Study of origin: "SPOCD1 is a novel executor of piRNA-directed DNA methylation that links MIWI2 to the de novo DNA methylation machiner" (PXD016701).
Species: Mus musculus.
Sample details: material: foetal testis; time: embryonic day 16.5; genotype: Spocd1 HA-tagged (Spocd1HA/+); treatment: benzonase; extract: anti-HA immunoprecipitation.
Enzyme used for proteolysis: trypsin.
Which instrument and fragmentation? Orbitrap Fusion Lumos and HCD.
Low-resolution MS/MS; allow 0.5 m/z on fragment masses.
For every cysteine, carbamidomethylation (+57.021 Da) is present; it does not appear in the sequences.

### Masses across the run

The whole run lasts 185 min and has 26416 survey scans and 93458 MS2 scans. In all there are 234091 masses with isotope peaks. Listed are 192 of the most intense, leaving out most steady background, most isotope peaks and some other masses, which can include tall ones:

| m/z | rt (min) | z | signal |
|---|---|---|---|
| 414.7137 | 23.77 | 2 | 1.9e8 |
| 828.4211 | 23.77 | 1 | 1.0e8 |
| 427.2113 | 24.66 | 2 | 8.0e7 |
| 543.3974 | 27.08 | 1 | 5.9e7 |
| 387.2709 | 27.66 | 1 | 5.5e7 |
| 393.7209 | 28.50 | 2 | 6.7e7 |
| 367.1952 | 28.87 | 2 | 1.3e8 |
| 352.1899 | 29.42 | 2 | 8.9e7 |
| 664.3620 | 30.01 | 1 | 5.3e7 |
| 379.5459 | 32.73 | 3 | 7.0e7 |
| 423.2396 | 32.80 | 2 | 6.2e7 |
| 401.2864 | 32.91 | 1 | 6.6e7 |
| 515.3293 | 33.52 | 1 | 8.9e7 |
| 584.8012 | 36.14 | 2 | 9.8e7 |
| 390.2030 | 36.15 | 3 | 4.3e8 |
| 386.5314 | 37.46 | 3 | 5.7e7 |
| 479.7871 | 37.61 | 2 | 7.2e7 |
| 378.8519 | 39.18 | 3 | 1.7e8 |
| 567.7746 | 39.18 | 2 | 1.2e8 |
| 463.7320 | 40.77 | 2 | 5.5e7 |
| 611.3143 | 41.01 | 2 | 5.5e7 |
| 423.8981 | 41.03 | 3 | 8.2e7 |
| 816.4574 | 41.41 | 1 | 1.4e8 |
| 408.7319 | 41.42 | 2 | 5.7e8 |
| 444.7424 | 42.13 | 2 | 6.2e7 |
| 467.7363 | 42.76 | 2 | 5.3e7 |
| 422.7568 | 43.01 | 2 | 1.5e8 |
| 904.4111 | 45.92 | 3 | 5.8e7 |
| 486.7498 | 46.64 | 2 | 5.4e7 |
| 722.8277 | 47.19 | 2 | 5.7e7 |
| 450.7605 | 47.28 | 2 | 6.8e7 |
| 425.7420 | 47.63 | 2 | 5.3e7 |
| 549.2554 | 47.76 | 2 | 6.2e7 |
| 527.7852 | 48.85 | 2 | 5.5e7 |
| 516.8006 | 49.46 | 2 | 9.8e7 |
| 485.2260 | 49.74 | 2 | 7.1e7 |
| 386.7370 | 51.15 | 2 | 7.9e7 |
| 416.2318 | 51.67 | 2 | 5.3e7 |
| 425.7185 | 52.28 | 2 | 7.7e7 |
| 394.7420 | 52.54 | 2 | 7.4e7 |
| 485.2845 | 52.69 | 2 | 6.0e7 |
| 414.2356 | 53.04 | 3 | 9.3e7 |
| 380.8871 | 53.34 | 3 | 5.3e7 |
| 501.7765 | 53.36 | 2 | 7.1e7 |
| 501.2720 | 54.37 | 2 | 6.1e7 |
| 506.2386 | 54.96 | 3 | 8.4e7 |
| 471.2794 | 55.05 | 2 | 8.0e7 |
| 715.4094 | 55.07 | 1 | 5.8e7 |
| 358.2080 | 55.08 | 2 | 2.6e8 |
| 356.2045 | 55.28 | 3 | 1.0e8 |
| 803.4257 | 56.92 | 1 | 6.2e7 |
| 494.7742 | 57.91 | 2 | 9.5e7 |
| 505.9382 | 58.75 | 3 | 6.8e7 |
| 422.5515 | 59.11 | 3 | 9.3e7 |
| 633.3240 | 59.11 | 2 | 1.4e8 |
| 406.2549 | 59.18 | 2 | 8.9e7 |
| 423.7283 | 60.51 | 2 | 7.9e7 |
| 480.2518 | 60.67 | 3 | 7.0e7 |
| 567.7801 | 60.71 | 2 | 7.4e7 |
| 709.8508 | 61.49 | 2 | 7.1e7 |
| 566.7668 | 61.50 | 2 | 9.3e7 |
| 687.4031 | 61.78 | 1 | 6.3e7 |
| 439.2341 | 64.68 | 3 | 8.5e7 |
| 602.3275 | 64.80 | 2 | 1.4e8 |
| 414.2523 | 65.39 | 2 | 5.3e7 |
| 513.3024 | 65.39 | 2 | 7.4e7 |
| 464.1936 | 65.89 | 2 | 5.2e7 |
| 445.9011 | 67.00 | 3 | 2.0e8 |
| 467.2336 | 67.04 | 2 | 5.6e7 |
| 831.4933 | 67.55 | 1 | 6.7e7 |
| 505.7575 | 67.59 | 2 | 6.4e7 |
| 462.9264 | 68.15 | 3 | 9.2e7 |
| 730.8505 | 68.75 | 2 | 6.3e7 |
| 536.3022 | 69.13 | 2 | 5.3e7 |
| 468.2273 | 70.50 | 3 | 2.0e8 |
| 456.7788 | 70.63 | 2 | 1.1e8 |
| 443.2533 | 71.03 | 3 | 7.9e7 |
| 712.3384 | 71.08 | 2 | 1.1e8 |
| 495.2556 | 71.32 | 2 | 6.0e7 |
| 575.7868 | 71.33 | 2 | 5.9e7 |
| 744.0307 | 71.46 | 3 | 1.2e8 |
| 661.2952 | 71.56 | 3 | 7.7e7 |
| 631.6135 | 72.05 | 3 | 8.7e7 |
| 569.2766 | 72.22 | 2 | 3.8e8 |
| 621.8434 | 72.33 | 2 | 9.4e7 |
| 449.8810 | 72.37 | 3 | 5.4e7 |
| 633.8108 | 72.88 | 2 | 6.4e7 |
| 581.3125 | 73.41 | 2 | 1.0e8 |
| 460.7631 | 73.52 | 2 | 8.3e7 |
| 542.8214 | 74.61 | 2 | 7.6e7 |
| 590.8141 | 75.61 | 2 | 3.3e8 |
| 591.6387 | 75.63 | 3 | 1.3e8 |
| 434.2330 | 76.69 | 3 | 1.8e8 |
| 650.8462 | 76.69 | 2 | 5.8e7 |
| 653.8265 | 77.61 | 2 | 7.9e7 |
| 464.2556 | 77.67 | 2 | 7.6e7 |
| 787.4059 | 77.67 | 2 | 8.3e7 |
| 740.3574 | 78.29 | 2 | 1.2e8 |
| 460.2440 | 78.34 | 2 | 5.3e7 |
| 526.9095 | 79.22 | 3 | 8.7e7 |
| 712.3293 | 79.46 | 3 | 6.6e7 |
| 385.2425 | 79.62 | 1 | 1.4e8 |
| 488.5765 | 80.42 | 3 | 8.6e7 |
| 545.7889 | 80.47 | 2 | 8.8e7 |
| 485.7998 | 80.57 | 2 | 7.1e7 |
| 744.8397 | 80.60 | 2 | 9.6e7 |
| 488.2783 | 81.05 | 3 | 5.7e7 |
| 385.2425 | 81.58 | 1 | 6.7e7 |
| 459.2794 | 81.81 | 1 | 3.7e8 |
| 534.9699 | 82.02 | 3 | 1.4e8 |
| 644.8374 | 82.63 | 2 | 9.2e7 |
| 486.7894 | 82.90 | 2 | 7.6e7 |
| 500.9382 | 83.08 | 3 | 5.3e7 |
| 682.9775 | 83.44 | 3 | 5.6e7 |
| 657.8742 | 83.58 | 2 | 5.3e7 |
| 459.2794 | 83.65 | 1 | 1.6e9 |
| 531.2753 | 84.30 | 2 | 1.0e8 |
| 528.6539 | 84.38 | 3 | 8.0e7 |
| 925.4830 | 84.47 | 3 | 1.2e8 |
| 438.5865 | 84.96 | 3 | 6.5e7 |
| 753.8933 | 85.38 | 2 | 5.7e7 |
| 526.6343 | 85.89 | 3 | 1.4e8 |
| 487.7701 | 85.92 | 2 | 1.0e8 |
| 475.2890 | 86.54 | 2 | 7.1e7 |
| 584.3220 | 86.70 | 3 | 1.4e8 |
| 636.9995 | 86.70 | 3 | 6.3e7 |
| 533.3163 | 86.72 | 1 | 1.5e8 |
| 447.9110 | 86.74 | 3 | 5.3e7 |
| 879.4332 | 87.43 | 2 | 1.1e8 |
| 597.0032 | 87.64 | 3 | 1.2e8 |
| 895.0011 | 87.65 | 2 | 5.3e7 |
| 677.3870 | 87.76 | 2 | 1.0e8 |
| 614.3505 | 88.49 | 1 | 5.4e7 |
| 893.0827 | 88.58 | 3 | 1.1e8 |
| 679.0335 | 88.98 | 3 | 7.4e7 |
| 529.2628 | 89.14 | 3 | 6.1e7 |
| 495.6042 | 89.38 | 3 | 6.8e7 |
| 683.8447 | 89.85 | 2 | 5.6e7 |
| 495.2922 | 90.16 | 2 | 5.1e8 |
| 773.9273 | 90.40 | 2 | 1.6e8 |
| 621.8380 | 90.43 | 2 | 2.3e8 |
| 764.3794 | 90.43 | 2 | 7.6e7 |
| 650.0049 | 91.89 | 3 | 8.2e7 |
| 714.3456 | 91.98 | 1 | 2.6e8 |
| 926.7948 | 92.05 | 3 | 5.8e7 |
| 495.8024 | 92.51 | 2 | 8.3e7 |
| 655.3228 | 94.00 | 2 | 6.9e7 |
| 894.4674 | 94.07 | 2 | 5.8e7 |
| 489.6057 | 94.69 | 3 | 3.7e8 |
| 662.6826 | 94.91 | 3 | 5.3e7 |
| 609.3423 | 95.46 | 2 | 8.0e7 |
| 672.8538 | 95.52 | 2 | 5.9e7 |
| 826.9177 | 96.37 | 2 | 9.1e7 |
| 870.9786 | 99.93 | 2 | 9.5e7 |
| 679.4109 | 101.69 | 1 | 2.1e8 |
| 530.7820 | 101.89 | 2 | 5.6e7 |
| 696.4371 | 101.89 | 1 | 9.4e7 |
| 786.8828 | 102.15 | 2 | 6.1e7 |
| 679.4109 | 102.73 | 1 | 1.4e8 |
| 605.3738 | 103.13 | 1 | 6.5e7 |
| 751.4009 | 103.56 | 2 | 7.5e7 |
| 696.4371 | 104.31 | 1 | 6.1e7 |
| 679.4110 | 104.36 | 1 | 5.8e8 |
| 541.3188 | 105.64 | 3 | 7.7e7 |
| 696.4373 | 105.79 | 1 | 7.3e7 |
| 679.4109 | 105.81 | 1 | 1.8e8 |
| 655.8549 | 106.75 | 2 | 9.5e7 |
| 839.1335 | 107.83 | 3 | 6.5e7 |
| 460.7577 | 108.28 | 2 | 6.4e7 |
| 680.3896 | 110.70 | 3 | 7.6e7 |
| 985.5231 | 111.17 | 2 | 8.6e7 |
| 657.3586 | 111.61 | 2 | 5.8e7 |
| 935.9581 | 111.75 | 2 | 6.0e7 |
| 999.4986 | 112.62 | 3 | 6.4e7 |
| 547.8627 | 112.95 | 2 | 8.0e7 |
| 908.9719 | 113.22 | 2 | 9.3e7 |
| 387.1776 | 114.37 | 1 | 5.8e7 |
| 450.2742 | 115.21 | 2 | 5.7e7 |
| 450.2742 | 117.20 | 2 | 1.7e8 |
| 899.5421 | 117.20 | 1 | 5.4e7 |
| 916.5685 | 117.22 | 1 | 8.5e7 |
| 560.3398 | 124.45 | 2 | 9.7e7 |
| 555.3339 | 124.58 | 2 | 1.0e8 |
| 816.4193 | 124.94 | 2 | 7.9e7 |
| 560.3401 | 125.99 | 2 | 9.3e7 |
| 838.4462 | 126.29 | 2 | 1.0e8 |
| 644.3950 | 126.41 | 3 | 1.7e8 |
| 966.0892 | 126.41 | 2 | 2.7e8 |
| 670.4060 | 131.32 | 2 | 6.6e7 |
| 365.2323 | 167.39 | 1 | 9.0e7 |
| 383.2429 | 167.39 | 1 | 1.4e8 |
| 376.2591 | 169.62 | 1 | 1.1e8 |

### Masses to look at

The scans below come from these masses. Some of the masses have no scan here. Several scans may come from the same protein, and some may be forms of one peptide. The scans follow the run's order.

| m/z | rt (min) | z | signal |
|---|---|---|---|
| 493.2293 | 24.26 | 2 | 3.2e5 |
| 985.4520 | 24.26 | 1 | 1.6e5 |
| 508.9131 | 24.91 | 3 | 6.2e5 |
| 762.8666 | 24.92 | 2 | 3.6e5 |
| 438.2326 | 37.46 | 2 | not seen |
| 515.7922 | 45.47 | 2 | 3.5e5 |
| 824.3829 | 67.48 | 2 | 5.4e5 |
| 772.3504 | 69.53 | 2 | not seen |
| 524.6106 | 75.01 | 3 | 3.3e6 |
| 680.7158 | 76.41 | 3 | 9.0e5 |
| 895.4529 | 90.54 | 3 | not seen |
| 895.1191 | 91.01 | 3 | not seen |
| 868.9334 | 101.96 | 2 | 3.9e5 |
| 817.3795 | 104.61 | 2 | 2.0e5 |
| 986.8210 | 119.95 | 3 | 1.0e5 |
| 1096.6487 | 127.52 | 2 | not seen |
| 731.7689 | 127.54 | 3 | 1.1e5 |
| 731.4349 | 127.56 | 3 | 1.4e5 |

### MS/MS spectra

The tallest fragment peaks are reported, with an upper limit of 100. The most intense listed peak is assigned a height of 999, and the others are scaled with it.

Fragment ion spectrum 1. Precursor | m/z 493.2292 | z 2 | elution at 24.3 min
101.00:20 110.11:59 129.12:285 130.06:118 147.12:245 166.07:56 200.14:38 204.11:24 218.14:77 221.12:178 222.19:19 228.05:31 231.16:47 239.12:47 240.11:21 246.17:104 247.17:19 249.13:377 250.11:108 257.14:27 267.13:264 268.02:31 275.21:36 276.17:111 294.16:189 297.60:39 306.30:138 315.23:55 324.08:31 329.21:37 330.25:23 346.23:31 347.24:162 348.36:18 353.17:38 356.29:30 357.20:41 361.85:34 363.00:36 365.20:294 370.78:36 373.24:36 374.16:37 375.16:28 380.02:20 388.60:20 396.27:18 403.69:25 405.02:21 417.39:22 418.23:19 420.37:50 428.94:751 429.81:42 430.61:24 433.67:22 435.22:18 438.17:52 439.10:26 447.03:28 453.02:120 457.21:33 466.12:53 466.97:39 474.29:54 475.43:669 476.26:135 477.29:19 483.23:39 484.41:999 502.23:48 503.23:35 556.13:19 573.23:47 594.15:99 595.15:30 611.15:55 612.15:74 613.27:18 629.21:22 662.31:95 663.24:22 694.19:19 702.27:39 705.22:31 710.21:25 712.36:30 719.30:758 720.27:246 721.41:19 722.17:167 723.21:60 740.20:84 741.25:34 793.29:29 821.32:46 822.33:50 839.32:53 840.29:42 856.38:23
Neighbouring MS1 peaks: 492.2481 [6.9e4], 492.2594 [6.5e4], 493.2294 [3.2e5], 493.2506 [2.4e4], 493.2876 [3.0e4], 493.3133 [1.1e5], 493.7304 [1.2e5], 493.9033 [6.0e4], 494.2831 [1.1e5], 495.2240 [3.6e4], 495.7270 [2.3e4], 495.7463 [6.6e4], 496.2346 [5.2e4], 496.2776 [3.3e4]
Likeliest peptide: EHGCQQVK (confidence 99%)
Annotation:
- imm H, 110.11
- y(1)-H2O, 129.12
- y(1), 147.12
- a(2), 239.12
- y(2), 246.17
- b(2)-H2O, 249.13
- b(2), 267.13
- b(3), 324.08
- y(3)-NH3, 357.20
- y(3), 374.16
- y(7)++, 428.94
- b(4)-H2O, 466.12
- precursor-H2O++, 484.41
- y(4), 502.23
- b(5)-H2O, 594.15
- b(5), 612.15
- b(5) isotope, 613.27
- y(5), 662.31
- y(5) isotope, 663.24
- y(6)-NH3, 702.27
- y(6), 719.30
- y(6) isotope, 720.27
- b(6)-H2O, 722.17
- b(6), 740.20
- b(6) isotope, 741.25
- b(7)-H2O, 821.32
- b(7)-NH3, 822.33
- b(7), 839.32
- y(7), 856.38

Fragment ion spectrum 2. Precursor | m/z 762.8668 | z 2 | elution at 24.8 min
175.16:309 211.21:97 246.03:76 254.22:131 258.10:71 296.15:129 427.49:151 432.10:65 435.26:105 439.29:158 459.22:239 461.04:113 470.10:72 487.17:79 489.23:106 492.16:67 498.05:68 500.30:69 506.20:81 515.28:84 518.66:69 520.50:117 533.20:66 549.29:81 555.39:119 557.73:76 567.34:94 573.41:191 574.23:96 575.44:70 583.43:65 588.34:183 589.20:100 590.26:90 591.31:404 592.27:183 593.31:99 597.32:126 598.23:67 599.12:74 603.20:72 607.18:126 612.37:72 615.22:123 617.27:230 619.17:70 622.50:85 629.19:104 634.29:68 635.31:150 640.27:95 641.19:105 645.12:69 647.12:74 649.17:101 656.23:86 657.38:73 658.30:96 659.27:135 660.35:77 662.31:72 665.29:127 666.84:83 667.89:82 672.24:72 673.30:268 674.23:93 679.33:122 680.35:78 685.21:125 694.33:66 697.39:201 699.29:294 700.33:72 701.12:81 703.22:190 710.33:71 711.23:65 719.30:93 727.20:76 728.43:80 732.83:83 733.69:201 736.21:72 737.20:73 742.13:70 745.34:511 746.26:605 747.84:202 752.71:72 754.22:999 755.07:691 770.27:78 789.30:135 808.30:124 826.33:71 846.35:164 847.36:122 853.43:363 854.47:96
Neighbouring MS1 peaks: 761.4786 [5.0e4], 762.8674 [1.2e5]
Likeliest peptide: AREQGHGPGSSSQAR (confidence 99%)
Annotation:
- y(1), 175.16
- b(2)-NH3, 211.21
- y(2), 246.03
- y(4), 461.04
- y(6)-H2O, 617.27
- y(6), 635.31
- b(6)-NH3, 662.31
- b(6), 679.33
- b(7)-NH3, 719.30
- b(7), 736.21
- precursor-H2O++, 754.22
- y(8), 789.30
- y(9), 846.35

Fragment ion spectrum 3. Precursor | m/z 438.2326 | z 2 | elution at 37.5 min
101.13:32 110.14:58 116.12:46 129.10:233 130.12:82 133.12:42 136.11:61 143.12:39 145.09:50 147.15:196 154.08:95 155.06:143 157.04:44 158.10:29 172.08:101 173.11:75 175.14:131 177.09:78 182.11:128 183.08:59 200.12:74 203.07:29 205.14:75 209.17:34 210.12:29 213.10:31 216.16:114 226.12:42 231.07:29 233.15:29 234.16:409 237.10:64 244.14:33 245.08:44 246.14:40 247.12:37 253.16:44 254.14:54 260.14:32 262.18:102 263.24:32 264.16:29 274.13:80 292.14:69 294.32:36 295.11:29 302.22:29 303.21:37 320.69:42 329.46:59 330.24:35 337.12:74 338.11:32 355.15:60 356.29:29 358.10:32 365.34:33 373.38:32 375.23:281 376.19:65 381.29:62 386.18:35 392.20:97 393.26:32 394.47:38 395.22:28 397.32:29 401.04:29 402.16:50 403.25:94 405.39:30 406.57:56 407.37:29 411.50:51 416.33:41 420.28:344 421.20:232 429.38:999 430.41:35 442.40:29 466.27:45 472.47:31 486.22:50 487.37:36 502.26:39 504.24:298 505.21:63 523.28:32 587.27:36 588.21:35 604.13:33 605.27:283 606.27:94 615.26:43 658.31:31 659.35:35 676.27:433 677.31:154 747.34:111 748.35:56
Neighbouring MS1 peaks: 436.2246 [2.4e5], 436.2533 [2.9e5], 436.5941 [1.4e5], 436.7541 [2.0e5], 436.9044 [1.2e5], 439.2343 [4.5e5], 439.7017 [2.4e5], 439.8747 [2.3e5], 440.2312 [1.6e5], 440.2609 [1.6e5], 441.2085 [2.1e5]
Likeliest peptide: QAATELSR (confidence 99%)
Annotation:
- a(1), 101.13
- y(1)-H2O, 157.04
- a(2), 172.08
- y(1), 175.14
- b(2)-H2O, 182.11
- b(2), 200.12
- y(2)-NH3, 245.08
- b(3)-NH3, 254.14
- y(2), 262.18
- b(4)-NH3, 355.15
- y(3), 375.23
- y(3) isotope, 376.19
- precursor-H2O++, 429.38
- y(4)-H2O, 486.22
- y(4), 504.24
- y(4) isotope, 505.21
- y(5)-H2O, 587.27
- y(5), 605.27
- y(5) isotope, 606.27
- y(6)-H2O, 658.31
- y(6)-NH3, 659.35
- y(6), 676.27
- y(6) isotope, 677.31
- y(7), 747.34
- y(7) isotope, 748.35

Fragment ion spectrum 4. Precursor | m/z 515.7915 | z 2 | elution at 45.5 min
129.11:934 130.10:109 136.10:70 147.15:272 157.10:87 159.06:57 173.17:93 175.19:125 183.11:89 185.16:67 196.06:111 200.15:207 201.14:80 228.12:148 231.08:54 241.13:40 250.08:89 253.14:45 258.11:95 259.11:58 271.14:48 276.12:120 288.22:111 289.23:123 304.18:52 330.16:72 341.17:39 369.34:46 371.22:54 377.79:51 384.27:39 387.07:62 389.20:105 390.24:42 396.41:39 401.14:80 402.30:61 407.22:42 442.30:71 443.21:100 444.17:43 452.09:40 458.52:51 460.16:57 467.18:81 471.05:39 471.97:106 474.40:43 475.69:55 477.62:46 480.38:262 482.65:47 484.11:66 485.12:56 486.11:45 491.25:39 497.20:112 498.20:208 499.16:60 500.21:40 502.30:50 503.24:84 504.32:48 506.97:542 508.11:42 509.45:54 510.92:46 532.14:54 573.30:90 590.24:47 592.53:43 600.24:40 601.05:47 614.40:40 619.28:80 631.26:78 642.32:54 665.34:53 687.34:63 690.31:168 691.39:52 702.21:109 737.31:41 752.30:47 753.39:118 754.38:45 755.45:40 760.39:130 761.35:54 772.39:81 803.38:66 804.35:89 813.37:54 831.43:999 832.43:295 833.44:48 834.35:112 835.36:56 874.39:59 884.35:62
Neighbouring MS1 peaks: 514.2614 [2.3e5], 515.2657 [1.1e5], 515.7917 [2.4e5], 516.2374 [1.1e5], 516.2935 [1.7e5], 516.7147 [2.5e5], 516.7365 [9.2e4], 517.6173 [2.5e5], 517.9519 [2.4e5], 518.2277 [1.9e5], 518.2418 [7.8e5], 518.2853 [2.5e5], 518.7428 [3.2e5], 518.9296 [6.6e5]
Likeliest peptide: EEAKLAIEK (confidence 99%)
Annotation:
- y(1)-H2O, 129.11
- y(1), 147.15
- a(2), 231.08
- b(2)-H2O, 241.13
- y(2)-H2O, 258.11
- y(2), 276.12
- b(3), 330.16
- y(3)-H2O, 371.22
- y(3), 389.20
- y(4)-NH3 or b(8)++, 443.21
- y(4), 460.16
- precursor-H2O++, 506.97
- y(5), 573.30
- b(6), 642.32
- b(7)-H2O, 737.31
- y(7), 772.39

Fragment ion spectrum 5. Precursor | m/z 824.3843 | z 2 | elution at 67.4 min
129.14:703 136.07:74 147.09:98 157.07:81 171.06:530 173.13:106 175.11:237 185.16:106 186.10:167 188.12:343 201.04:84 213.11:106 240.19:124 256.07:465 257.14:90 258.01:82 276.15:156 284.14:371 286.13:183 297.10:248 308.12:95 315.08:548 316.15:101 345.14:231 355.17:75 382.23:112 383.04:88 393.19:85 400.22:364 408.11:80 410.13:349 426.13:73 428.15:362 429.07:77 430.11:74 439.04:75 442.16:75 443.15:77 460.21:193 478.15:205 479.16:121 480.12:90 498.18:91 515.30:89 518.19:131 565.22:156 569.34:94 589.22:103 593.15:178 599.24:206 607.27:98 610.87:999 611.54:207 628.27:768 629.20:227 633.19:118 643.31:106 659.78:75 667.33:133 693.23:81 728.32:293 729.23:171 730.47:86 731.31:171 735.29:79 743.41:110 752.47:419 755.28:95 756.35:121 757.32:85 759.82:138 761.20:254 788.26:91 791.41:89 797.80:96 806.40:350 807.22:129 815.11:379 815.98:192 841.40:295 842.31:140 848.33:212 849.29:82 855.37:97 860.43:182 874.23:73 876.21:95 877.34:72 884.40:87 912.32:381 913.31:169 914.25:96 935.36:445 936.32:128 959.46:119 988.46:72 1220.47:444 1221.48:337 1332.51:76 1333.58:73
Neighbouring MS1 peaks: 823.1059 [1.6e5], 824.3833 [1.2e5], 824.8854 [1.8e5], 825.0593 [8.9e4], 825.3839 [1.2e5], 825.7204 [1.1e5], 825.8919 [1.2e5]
Likeliest peptide: EGKYEQAIECYTR isolated at M+1 (confidence 85%); or EGKYEQ[Deamidated]AIECYTR (confidence 5%)
The extra dalton could be deamidation or an isotope peak.
Annotation, assuming the first:
- imm Y, 136.07
- y(1)-H2O, 157.07
- y(1), 175.11
- y(2), 276.15
- b(3)-H2O, 297.10
- b(3), 315.08
- y(3), 439.04
- b(4)-H2O, 460.21
- b(4), 478.15
- b(5)-H2O, 589.22
- y(4), 599.24
- b(5), 607.27
- y(5), 728.32
- y(5) isotope, 729.23
- b(6), 735.29
- b(7)-H2O, 788.26
- b(7), 806.40
- b(7) isotope, 807.22
- precursor-H2O++, 815.11
- y(6), 841.40
- y(6) isotope, 842.31
- y(7), 912.32
- y(7) isotope, 913.31
- y(10), 1332.51
- y(10) isotope, 1333.58

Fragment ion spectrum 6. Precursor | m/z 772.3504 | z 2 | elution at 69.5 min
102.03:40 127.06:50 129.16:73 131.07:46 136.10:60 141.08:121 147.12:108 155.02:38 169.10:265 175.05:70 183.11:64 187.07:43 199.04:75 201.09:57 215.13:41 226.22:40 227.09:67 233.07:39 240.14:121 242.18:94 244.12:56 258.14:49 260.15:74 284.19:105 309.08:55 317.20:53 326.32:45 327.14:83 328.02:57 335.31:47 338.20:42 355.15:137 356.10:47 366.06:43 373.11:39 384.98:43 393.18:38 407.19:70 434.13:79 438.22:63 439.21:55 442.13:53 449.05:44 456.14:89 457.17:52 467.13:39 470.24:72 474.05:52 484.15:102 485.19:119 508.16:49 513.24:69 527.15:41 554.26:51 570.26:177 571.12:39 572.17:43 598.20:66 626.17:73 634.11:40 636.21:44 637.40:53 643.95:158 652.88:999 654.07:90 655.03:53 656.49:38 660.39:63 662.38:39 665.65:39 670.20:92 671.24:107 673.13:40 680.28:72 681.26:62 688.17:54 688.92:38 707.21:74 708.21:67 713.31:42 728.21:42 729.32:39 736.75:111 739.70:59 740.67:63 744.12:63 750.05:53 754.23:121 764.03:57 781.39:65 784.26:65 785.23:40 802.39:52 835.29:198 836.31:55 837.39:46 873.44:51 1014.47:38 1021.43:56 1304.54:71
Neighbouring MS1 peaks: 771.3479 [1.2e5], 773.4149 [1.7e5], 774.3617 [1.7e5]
Likeliest peptide: APAPGEGEGASWVCR (confidence 99%)
Annotation:
- a(2), 141.08
- b(2), 169.10
- y(1), 175.05
- b(3), 240.14
- a(4), 309.08
- a(5), 366.06
- y(3), 434.13
- y(12)-H2O++, 643.95
- y(12)++, 652.88
- y(5), 707.21
- y(14)++, 736.75
- y(7), 835.29
- y(7) isotope, 836.31
- y(9), 1021.43
- y(12), 1304.54

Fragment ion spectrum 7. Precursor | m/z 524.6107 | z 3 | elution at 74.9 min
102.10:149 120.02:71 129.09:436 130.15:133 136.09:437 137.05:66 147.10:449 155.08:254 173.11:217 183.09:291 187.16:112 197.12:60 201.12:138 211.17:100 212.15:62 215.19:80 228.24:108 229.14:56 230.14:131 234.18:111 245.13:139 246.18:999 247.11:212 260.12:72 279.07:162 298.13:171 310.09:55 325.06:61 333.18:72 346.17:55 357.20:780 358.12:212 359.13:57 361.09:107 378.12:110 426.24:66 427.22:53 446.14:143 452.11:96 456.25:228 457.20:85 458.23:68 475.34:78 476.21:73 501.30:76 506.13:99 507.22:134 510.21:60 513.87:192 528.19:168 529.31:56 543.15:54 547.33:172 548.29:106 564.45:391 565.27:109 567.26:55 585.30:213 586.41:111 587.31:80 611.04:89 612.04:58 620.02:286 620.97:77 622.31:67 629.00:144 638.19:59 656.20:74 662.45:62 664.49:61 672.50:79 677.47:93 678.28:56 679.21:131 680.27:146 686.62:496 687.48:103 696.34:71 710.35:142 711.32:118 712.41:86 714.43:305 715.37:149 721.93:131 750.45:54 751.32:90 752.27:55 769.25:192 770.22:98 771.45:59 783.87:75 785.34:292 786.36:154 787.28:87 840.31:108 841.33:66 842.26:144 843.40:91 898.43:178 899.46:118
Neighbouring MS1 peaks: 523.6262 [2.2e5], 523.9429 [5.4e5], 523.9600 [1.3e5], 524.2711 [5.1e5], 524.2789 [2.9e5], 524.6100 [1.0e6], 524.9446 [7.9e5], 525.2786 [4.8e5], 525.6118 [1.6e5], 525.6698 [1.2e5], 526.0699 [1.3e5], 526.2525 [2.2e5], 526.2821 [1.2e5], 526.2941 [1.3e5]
Likeliest peptide: EADETKLAEEVPLK (confidence 99%)
Annotation:
- y(1)-H2O, 129.09
- y(1), 147.10
- a(2), 173.11
- b(2), 201.12
- y(2), 260.12
- y(3), 357.20
- y(3) isotope, 358.12
- y(4), 456.25
- y(4) isotope, 457.20
- y(9)++, 513.87
- y(10)++, 564.45
- y(5)-H2O, 567.26
- y(5), 585.30
- y(11)++, 629.00
- b(6)-H2O, 656.20
- y(12)++, 686.62
- y(6)-H2O, 696.34
- y(6), 714.43
- y(6) isotope, 715.37
- y(13)++, 721.93
- y(7), 785.34
- y(7) isotope, 786.36
- b(8)-H2O, 840.31
- y(8), 898.43
- y(8) isotope, 899.46

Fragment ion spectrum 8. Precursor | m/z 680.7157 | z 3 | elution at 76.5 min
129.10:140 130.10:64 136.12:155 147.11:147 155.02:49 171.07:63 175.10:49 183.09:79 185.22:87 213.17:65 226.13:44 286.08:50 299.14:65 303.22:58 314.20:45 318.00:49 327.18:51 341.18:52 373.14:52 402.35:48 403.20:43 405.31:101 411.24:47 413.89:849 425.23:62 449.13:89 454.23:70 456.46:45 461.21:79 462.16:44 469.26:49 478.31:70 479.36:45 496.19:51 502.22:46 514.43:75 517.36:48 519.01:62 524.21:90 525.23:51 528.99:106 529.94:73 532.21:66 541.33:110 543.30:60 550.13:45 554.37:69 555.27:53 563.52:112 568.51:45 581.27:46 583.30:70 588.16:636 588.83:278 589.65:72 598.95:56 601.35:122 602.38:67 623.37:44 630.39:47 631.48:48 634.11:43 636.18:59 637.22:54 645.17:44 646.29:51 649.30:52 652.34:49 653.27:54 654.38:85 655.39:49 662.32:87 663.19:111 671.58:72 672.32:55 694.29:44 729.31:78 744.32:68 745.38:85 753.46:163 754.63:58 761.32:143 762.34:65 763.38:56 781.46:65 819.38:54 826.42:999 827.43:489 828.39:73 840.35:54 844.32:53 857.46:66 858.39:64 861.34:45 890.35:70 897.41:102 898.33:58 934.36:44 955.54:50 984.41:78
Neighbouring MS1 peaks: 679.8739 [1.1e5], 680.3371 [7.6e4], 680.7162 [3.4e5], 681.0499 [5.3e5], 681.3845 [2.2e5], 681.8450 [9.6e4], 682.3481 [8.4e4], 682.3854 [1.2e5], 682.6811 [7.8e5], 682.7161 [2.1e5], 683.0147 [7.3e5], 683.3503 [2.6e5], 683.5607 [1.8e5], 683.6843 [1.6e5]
Likeliest peptide: VLKIEAVSDTSAPQAQVGVK (confidence 99%)
Annotation:
- y(1)-H2O, 129.10
- y(1), 147.11
- a(2), 185.22
- b(2), 213.17
- y(3), 303.22
- b(3), 341.18
- y(8)++, 413.89
- b(4), 454.23
- b(10)++, 528.99
- y(11)++, 543.30
- b(11)-H2O++, 563.52
- y(6), 601.35
- b(6), 654.38
- b(7), 753.46
- b(7) isotope, 754.63
- y(8), 826.42
- y(8) isotope, 827.43
- y(9), 897.41
- y(9) isotope, 898.33
- b(9), 955.54

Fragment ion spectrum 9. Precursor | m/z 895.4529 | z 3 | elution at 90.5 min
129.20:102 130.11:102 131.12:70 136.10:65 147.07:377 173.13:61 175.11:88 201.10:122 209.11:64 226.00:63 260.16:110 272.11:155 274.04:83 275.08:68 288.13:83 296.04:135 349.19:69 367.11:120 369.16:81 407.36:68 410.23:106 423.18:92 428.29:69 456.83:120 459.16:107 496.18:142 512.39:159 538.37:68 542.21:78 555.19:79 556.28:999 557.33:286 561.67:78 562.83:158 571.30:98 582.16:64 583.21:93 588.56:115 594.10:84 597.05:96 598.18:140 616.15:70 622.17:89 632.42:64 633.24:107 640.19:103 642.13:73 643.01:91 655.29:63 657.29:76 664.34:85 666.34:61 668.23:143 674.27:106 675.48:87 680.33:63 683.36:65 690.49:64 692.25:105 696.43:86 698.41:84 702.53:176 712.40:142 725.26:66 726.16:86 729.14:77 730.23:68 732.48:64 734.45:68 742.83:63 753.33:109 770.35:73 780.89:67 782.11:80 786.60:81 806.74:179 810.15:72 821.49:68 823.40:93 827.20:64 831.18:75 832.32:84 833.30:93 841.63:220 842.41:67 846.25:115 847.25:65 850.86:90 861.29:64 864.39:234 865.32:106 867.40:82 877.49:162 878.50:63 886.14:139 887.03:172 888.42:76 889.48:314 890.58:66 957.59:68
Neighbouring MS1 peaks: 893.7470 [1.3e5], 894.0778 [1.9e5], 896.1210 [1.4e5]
Likeliest peptide: QPSAESGLAAETSAVSQDLEGVPPSKK isolated at M+1 (confidence 99%)
Annotation:
- y(1), 147.07
- b(2), 226.00
- b(3)-NH3, 296.04
- b(4)-NH3, 367.11
- y(4), 459.16
- b(5)-NH3, 496.18
- y(5)-H2O, 538.37
- y(5), 556.28
- y(5) isotope, 557.33
- b(6)-NH3, 583.21
- b(7)-NH3, 640.19
- y(6), 655.29
- b(7), 657.29
- y(13)++, 692.25
- y(7), 712.40
- b(8)-NH3, 753.33
- b(8), 770.35
- b(9)-H2O or y(8)-H2O, 823.40
- precursor-H2O+++, 889.48
- y(19)++, 957.59

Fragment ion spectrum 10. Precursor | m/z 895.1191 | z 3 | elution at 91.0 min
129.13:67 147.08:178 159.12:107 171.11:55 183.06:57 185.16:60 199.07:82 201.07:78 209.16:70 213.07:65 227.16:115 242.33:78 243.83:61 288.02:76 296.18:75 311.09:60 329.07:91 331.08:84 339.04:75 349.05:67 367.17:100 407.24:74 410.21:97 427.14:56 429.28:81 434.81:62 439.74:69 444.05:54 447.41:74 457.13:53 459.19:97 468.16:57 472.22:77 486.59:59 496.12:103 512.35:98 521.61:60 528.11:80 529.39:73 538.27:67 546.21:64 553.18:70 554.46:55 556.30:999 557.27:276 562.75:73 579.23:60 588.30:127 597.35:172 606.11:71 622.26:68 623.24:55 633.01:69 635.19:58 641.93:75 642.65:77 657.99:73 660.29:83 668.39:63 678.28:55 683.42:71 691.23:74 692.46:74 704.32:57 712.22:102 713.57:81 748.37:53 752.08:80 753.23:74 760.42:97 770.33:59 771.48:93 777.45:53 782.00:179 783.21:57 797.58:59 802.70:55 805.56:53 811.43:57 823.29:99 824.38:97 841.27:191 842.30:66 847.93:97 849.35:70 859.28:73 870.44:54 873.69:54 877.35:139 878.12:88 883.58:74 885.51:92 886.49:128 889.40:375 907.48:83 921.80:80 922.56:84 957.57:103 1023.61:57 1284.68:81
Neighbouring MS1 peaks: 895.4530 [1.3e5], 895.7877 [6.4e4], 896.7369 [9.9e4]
Likeliest peptide: QPSAESGLAAETSAVSQDLEGVPPSKK (confidence 90%)
Annotation:
- y(1), 147.08
- b(7)++, 329.07
- b(4)-NH3, 367.17
- y(4), 459.19
- b(5)-NH3, 496.12
- y(5)-H2O, 538.27
- y(5), 556.30
- y(5) isotope, 557.27
- y(7), 712.22
- b(8), 770.33
- y(15)++, 771.48
- b(9)-H2O or y(8)-H2O, 823.29
- b(9) or y(8), 841.27
- y(17)-H2O++, 877.35
- y(17)++, 886.49
- precursor-H2O+++, 889.40
- b(19)++ or y(18)++, 921.80
- y(19)++, 957.57
- y(12), 1284.68

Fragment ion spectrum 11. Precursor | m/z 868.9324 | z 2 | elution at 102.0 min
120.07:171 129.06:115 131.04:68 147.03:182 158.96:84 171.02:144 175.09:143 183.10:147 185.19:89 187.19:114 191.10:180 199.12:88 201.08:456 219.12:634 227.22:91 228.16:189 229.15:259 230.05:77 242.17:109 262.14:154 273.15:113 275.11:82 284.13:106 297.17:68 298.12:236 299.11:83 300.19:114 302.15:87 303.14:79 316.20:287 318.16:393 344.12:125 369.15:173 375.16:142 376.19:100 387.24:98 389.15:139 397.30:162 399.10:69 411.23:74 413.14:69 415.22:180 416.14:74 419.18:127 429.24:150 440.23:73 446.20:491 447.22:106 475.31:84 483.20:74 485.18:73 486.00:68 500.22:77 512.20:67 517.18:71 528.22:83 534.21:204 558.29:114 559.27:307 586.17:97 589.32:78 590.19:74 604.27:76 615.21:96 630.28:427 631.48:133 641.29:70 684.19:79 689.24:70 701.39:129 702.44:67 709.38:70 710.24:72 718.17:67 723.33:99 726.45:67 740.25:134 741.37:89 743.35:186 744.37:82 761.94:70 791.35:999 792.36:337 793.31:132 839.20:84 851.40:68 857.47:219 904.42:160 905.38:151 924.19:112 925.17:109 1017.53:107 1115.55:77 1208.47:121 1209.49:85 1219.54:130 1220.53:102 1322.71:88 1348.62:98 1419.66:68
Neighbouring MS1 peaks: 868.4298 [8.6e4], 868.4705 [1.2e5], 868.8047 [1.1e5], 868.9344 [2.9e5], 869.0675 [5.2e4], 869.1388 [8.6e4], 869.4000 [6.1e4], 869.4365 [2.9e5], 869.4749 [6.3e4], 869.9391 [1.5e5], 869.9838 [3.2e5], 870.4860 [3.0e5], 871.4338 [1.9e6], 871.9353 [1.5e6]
Likeliest peptide: FAVAESDCNLAIALSR (confidence 99%)
Annotation:
- y(1), 175.09
- a(2), 191.10
- b(2)-H2O, 201.08
- b(2), 219.12
- y(2), 262.14
- b(3)-H2O, 300.19
- b(3), 318.16
- y(3), 375.16
- b(4), 389.15
- y(4)-NH3 or y(8)++, 429.24
- y(4), 446.20
- y(4) isotope, 447.22
- b(5)-H2O, 500.22
- y(5), 559.27
- y(6), 630.28
- y(6) isotope, 631.48
- y(13)++, 710.24
- y(7)-NH3, 726.45
- y(7), 743.35
- y(7) isotope, 744.37
- y(8), 857.47
- y(9), 1017.53
- y(10)-NH3, 1115.55
- y(11), 1219.54
- y(11) isotope, 1220.53
- y(12), 1348.62
- y(13), 1419.66

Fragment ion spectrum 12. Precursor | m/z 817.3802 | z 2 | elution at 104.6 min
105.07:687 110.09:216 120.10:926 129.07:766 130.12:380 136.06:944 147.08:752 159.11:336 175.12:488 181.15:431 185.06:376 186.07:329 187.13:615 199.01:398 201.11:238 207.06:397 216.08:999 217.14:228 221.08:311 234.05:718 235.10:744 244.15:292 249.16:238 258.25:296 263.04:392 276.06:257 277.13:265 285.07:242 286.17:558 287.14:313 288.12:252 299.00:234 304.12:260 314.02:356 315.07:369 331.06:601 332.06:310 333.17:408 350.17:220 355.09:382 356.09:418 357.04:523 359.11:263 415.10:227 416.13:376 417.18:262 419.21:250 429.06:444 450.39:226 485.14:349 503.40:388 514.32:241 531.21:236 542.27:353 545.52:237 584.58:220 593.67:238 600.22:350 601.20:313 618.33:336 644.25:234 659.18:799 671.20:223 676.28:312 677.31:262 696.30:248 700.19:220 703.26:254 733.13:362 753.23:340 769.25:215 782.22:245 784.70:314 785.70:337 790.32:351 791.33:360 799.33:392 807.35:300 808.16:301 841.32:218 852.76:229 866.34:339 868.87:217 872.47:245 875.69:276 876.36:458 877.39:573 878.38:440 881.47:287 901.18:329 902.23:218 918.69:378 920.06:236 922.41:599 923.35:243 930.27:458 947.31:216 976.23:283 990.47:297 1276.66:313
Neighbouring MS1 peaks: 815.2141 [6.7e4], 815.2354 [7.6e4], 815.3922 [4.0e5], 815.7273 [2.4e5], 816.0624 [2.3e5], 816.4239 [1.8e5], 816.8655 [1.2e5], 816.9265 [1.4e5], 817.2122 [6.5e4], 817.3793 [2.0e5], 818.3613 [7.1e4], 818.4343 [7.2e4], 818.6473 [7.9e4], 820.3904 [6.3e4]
Likeliest peptide: unidentified

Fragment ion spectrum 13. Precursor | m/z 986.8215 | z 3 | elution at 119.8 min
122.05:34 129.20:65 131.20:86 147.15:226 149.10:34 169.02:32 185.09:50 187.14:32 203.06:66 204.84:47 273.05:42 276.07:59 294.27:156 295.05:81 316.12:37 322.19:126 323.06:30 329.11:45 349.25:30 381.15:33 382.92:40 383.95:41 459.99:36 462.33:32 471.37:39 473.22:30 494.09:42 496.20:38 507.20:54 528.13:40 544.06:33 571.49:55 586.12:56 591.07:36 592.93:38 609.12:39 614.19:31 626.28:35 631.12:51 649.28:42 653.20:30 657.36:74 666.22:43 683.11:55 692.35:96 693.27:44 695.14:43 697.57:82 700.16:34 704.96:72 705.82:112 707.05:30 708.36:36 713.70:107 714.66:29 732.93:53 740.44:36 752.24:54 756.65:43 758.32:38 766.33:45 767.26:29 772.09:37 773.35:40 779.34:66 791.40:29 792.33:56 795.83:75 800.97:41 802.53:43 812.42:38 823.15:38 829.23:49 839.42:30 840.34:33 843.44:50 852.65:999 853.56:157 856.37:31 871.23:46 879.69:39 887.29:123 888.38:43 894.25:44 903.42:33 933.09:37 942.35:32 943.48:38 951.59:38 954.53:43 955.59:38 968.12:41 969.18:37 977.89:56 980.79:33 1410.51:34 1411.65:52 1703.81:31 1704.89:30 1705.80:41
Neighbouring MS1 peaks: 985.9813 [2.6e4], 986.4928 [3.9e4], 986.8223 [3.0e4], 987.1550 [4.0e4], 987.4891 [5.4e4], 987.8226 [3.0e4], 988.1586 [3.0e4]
Likeliest peptide: AEQMP[Oxidation]GQLAAAGLPPVPANSFQLESDFR isolated at M+1 (confidence 70%); or AEQM[Oxidation]PGQLAAAGLPPVPANSFQLESDFR isolated at M+1 (confidence 20%)
Same sequence; the site is what is uncertain.
Annotation, assuming the first:
- y(2), 322.19
- b(3), 329.11
- y(5), 653.20
- y(12)++, 705.82
- b(7), 758.32
- y(6), 766.33
- y(15)++, 852.65
- b(9), 942.35
- y(15), 1703.81
- y(15) isotope, 1704.89

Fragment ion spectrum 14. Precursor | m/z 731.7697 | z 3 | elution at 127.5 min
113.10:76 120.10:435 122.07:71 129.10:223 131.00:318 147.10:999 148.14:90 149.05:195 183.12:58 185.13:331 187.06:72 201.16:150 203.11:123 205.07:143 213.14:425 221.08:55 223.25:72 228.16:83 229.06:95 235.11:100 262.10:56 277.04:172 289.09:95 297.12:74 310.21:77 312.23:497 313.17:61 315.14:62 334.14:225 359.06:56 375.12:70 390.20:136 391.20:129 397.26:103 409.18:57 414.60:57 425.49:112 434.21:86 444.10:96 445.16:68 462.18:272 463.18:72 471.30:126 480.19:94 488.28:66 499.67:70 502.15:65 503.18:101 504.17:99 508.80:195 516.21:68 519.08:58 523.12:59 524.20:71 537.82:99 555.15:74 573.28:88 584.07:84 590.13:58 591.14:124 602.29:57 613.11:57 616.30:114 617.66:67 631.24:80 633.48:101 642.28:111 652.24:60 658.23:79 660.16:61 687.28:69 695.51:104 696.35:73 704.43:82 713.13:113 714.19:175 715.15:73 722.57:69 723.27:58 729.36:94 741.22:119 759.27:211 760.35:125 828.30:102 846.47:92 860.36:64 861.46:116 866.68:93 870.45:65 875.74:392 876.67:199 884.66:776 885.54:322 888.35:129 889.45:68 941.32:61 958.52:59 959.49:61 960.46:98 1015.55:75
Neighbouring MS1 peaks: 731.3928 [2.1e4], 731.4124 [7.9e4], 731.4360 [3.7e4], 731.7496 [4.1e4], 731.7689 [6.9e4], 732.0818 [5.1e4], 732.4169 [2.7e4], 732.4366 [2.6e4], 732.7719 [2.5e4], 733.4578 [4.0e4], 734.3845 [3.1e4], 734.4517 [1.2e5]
Likeliest peptide: VIVLPPLTDQTGTQLILTAAK isolated at M+1 (confidence 99%)
Annotation:
- y(1)-H2O, 129.10
- y(1), 147.10
- a(2), 185.13
- y(2)-NH3, 201.16
- b(2), 213.14
- y(3), 289.09
- b(3), 312.23
- y(4), 390.20
- b(4), 425.49
- y(5), 503.18
- y(10)++, 508.80
- y(6), 616.30
- y(7), 729.36
- y(17)++, 884.66
- y(9), 958.52
- y(10), 1015.55

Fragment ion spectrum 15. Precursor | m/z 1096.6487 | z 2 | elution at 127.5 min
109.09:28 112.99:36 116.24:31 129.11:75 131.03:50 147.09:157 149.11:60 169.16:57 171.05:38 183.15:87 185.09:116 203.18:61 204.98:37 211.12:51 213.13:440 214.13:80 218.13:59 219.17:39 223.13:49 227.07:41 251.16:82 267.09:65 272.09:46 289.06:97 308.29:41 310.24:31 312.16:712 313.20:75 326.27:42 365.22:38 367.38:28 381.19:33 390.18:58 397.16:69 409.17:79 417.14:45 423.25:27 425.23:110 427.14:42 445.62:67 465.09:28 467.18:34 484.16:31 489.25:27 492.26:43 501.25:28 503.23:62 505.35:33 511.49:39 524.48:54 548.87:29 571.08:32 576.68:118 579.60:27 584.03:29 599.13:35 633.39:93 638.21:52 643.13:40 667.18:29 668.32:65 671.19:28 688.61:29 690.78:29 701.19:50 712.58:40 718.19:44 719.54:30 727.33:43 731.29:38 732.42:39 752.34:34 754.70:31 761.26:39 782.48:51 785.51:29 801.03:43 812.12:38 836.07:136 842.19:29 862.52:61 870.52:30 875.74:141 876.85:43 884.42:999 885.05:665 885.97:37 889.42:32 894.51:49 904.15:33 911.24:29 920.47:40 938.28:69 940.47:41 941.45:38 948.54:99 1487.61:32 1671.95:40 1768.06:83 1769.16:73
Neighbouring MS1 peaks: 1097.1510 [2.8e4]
Likeliest peptide: VIVLPPLTDQTGTQLILTAAK (confidence 99%)
Annotation:
- y(1)-H2O, 129.11
- y(1), 147.09
- a(2), 185.09
- b(2), 213.13
- y(2), 218.13
- y(3)-NH3, 272.09
- y(3), 289.06
- b(3), 312.16
- y(4), 390.18
- b(4), 425.23
- y(5), 503.23
- b(7), 732.42
- y(16)++, 836.07
- y(17)-H2O++, 875.74
- y(17)++, 884.42
- a(9), 920.47
- b(9), 948.54
- b(16)-H2O, 1671.95
- y(17), 1768.06
- y(17) isotope, 1769.16

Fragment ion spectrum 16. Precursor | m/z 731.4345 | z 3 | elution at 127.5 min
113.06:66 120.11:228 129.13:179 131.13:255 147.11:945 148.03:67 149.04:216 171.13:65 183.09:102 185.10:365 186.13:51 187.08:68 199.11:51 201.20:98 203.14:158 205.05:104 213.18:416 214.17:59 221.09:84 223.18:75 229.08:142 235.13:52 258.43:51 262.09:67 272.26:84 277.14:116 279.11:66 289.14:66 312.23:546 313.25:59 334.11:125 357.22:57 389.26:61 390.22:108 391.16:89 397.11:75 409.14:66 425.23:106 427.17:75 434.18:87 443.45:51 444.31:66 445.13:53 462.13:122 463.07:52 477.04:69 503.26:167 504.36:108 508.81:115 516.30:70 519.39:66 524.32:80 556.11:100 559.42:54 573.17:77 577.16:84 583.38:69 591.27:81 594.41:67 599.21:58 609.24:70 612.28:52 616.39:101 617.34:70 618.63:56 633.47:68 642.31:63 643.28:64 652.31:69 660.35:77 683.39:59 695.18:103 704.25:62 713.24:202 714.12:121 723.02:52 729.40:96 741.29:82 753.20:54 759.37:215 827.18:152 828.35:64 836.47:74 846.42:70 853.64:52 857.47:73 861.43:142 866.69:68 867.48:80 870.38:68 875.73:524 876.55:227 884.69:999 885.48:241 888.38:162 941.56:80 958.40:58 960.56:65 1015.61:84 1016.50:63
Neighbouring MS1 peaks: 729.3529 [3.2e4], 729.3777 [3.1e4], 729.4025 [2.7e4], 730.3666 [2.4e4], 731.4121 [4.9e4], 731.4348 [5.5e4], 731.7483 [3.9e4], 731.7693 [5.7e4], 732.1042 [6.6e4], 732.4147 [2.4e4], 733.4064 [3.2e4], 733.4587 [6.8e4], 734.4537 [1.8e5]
The same neutral mass as scan 15, in a different charge state and at about the same time. The peaks in common include that scan's b(2), b(3), b(4), y(1), y(3), y(4), y(5) and y(17)++.
Likeliest peptide: VIVLPPLTDQTGTQLILTAAK (confidence 99%)
Annotation:
- y(1)-H2O, 129.13
- y(1), 147.11
- a(2), 185.10
- y(2)-NH3, 201.20
- b(2), 213.18
- y(3), 289.14
- b(3), 312.23
- y(4), 390.22
- b(4), 425.23
- y(5), 503.26
- y(10)++, 508.81
- y(6), 616.39
- y(7), 729.40
- y(8), 857.47
- y(17)-H2O++, 875.73
- y(17)++, 884.69
- y(10), 1015.61
- y(10) isotope, 1016.50

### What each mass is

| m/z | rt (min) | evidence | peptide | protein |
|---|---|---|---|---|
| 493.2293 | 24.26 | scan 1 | EHGCQQVK | Tgm2 |
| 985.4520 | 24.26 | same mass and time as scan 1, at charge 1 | EHGCQQVK | Tgm2 |
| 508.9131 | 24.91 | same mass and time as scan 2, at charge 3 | AREQGHGPGSSSQAR | Igf2bp2 |
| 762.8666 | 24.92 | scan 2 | AREQGHGPGSSSQAR | Igf2bp2 |
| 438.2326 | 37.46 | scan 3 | QAATELSR | Rpap3 |
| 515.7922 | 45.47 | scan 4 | EEAKLAIEK | Igf2bp2 |
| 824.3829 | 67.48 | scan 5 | EGKYEQAIECYTR isolated at M+1 | Rpap3 |
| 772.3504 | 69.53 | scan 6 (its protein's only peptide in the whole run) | APAPGEGEGASWVCR | Phf1 (rests on one peptide) |
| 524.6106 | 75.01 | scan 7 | EADETKLAEEVPLK | Igf2bp2 |
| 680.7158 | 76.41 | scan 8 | VLKIEAVSDTSAPQAQVGVK | Rpap3 |
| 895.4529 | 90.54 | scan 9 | QPSAESGLAAETSAVSQDLEGVPPSKK isolated at M+1 | Bcl7a |
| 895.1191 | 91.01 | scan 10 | QPSAESGLAAETSAVSQDLEGVPPSKK | Bcl7a |
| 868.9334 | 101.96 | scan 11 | FAVAESDCNLAIALSR | Rpap3 |
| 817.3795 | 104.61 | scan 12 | no label | - |
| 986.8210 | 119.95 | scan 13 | AEQMP[Oxidation]GQLAAAGLPPVPANSFQLESDFR isolated at M+1 (site uncertain) | Rpap3 |
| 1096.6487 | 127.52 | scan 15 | VIVLPPLTDQTGTQLILTAAK | Unc13b |
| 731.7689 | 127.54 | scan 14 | VIVLPPLTDQTGTQLILTAAK isolated at M+1 | Unc13b |
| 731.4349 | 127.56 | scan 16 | VIVLPPLTDQTGTQLILTAAK | Unc13b |

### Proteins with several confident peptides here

- Scans 2, 4 and 7: 3 peptides of Insulin-like growth factor 2 mRNA-binding protein 2 (Igf2bp2, Q5SF07). These scans cover residues 131-139, 169-183 and 258-271 of its 592 residues.
- Scans 3, 5, 8, 11 and 13: 5 peptides of RNA polymerase II-associated protein 3 (Rpap3, Q9D706). These scans cover residues 184-199, 297-309, 387-394, 491-510 and 525-552 of its 660 residues.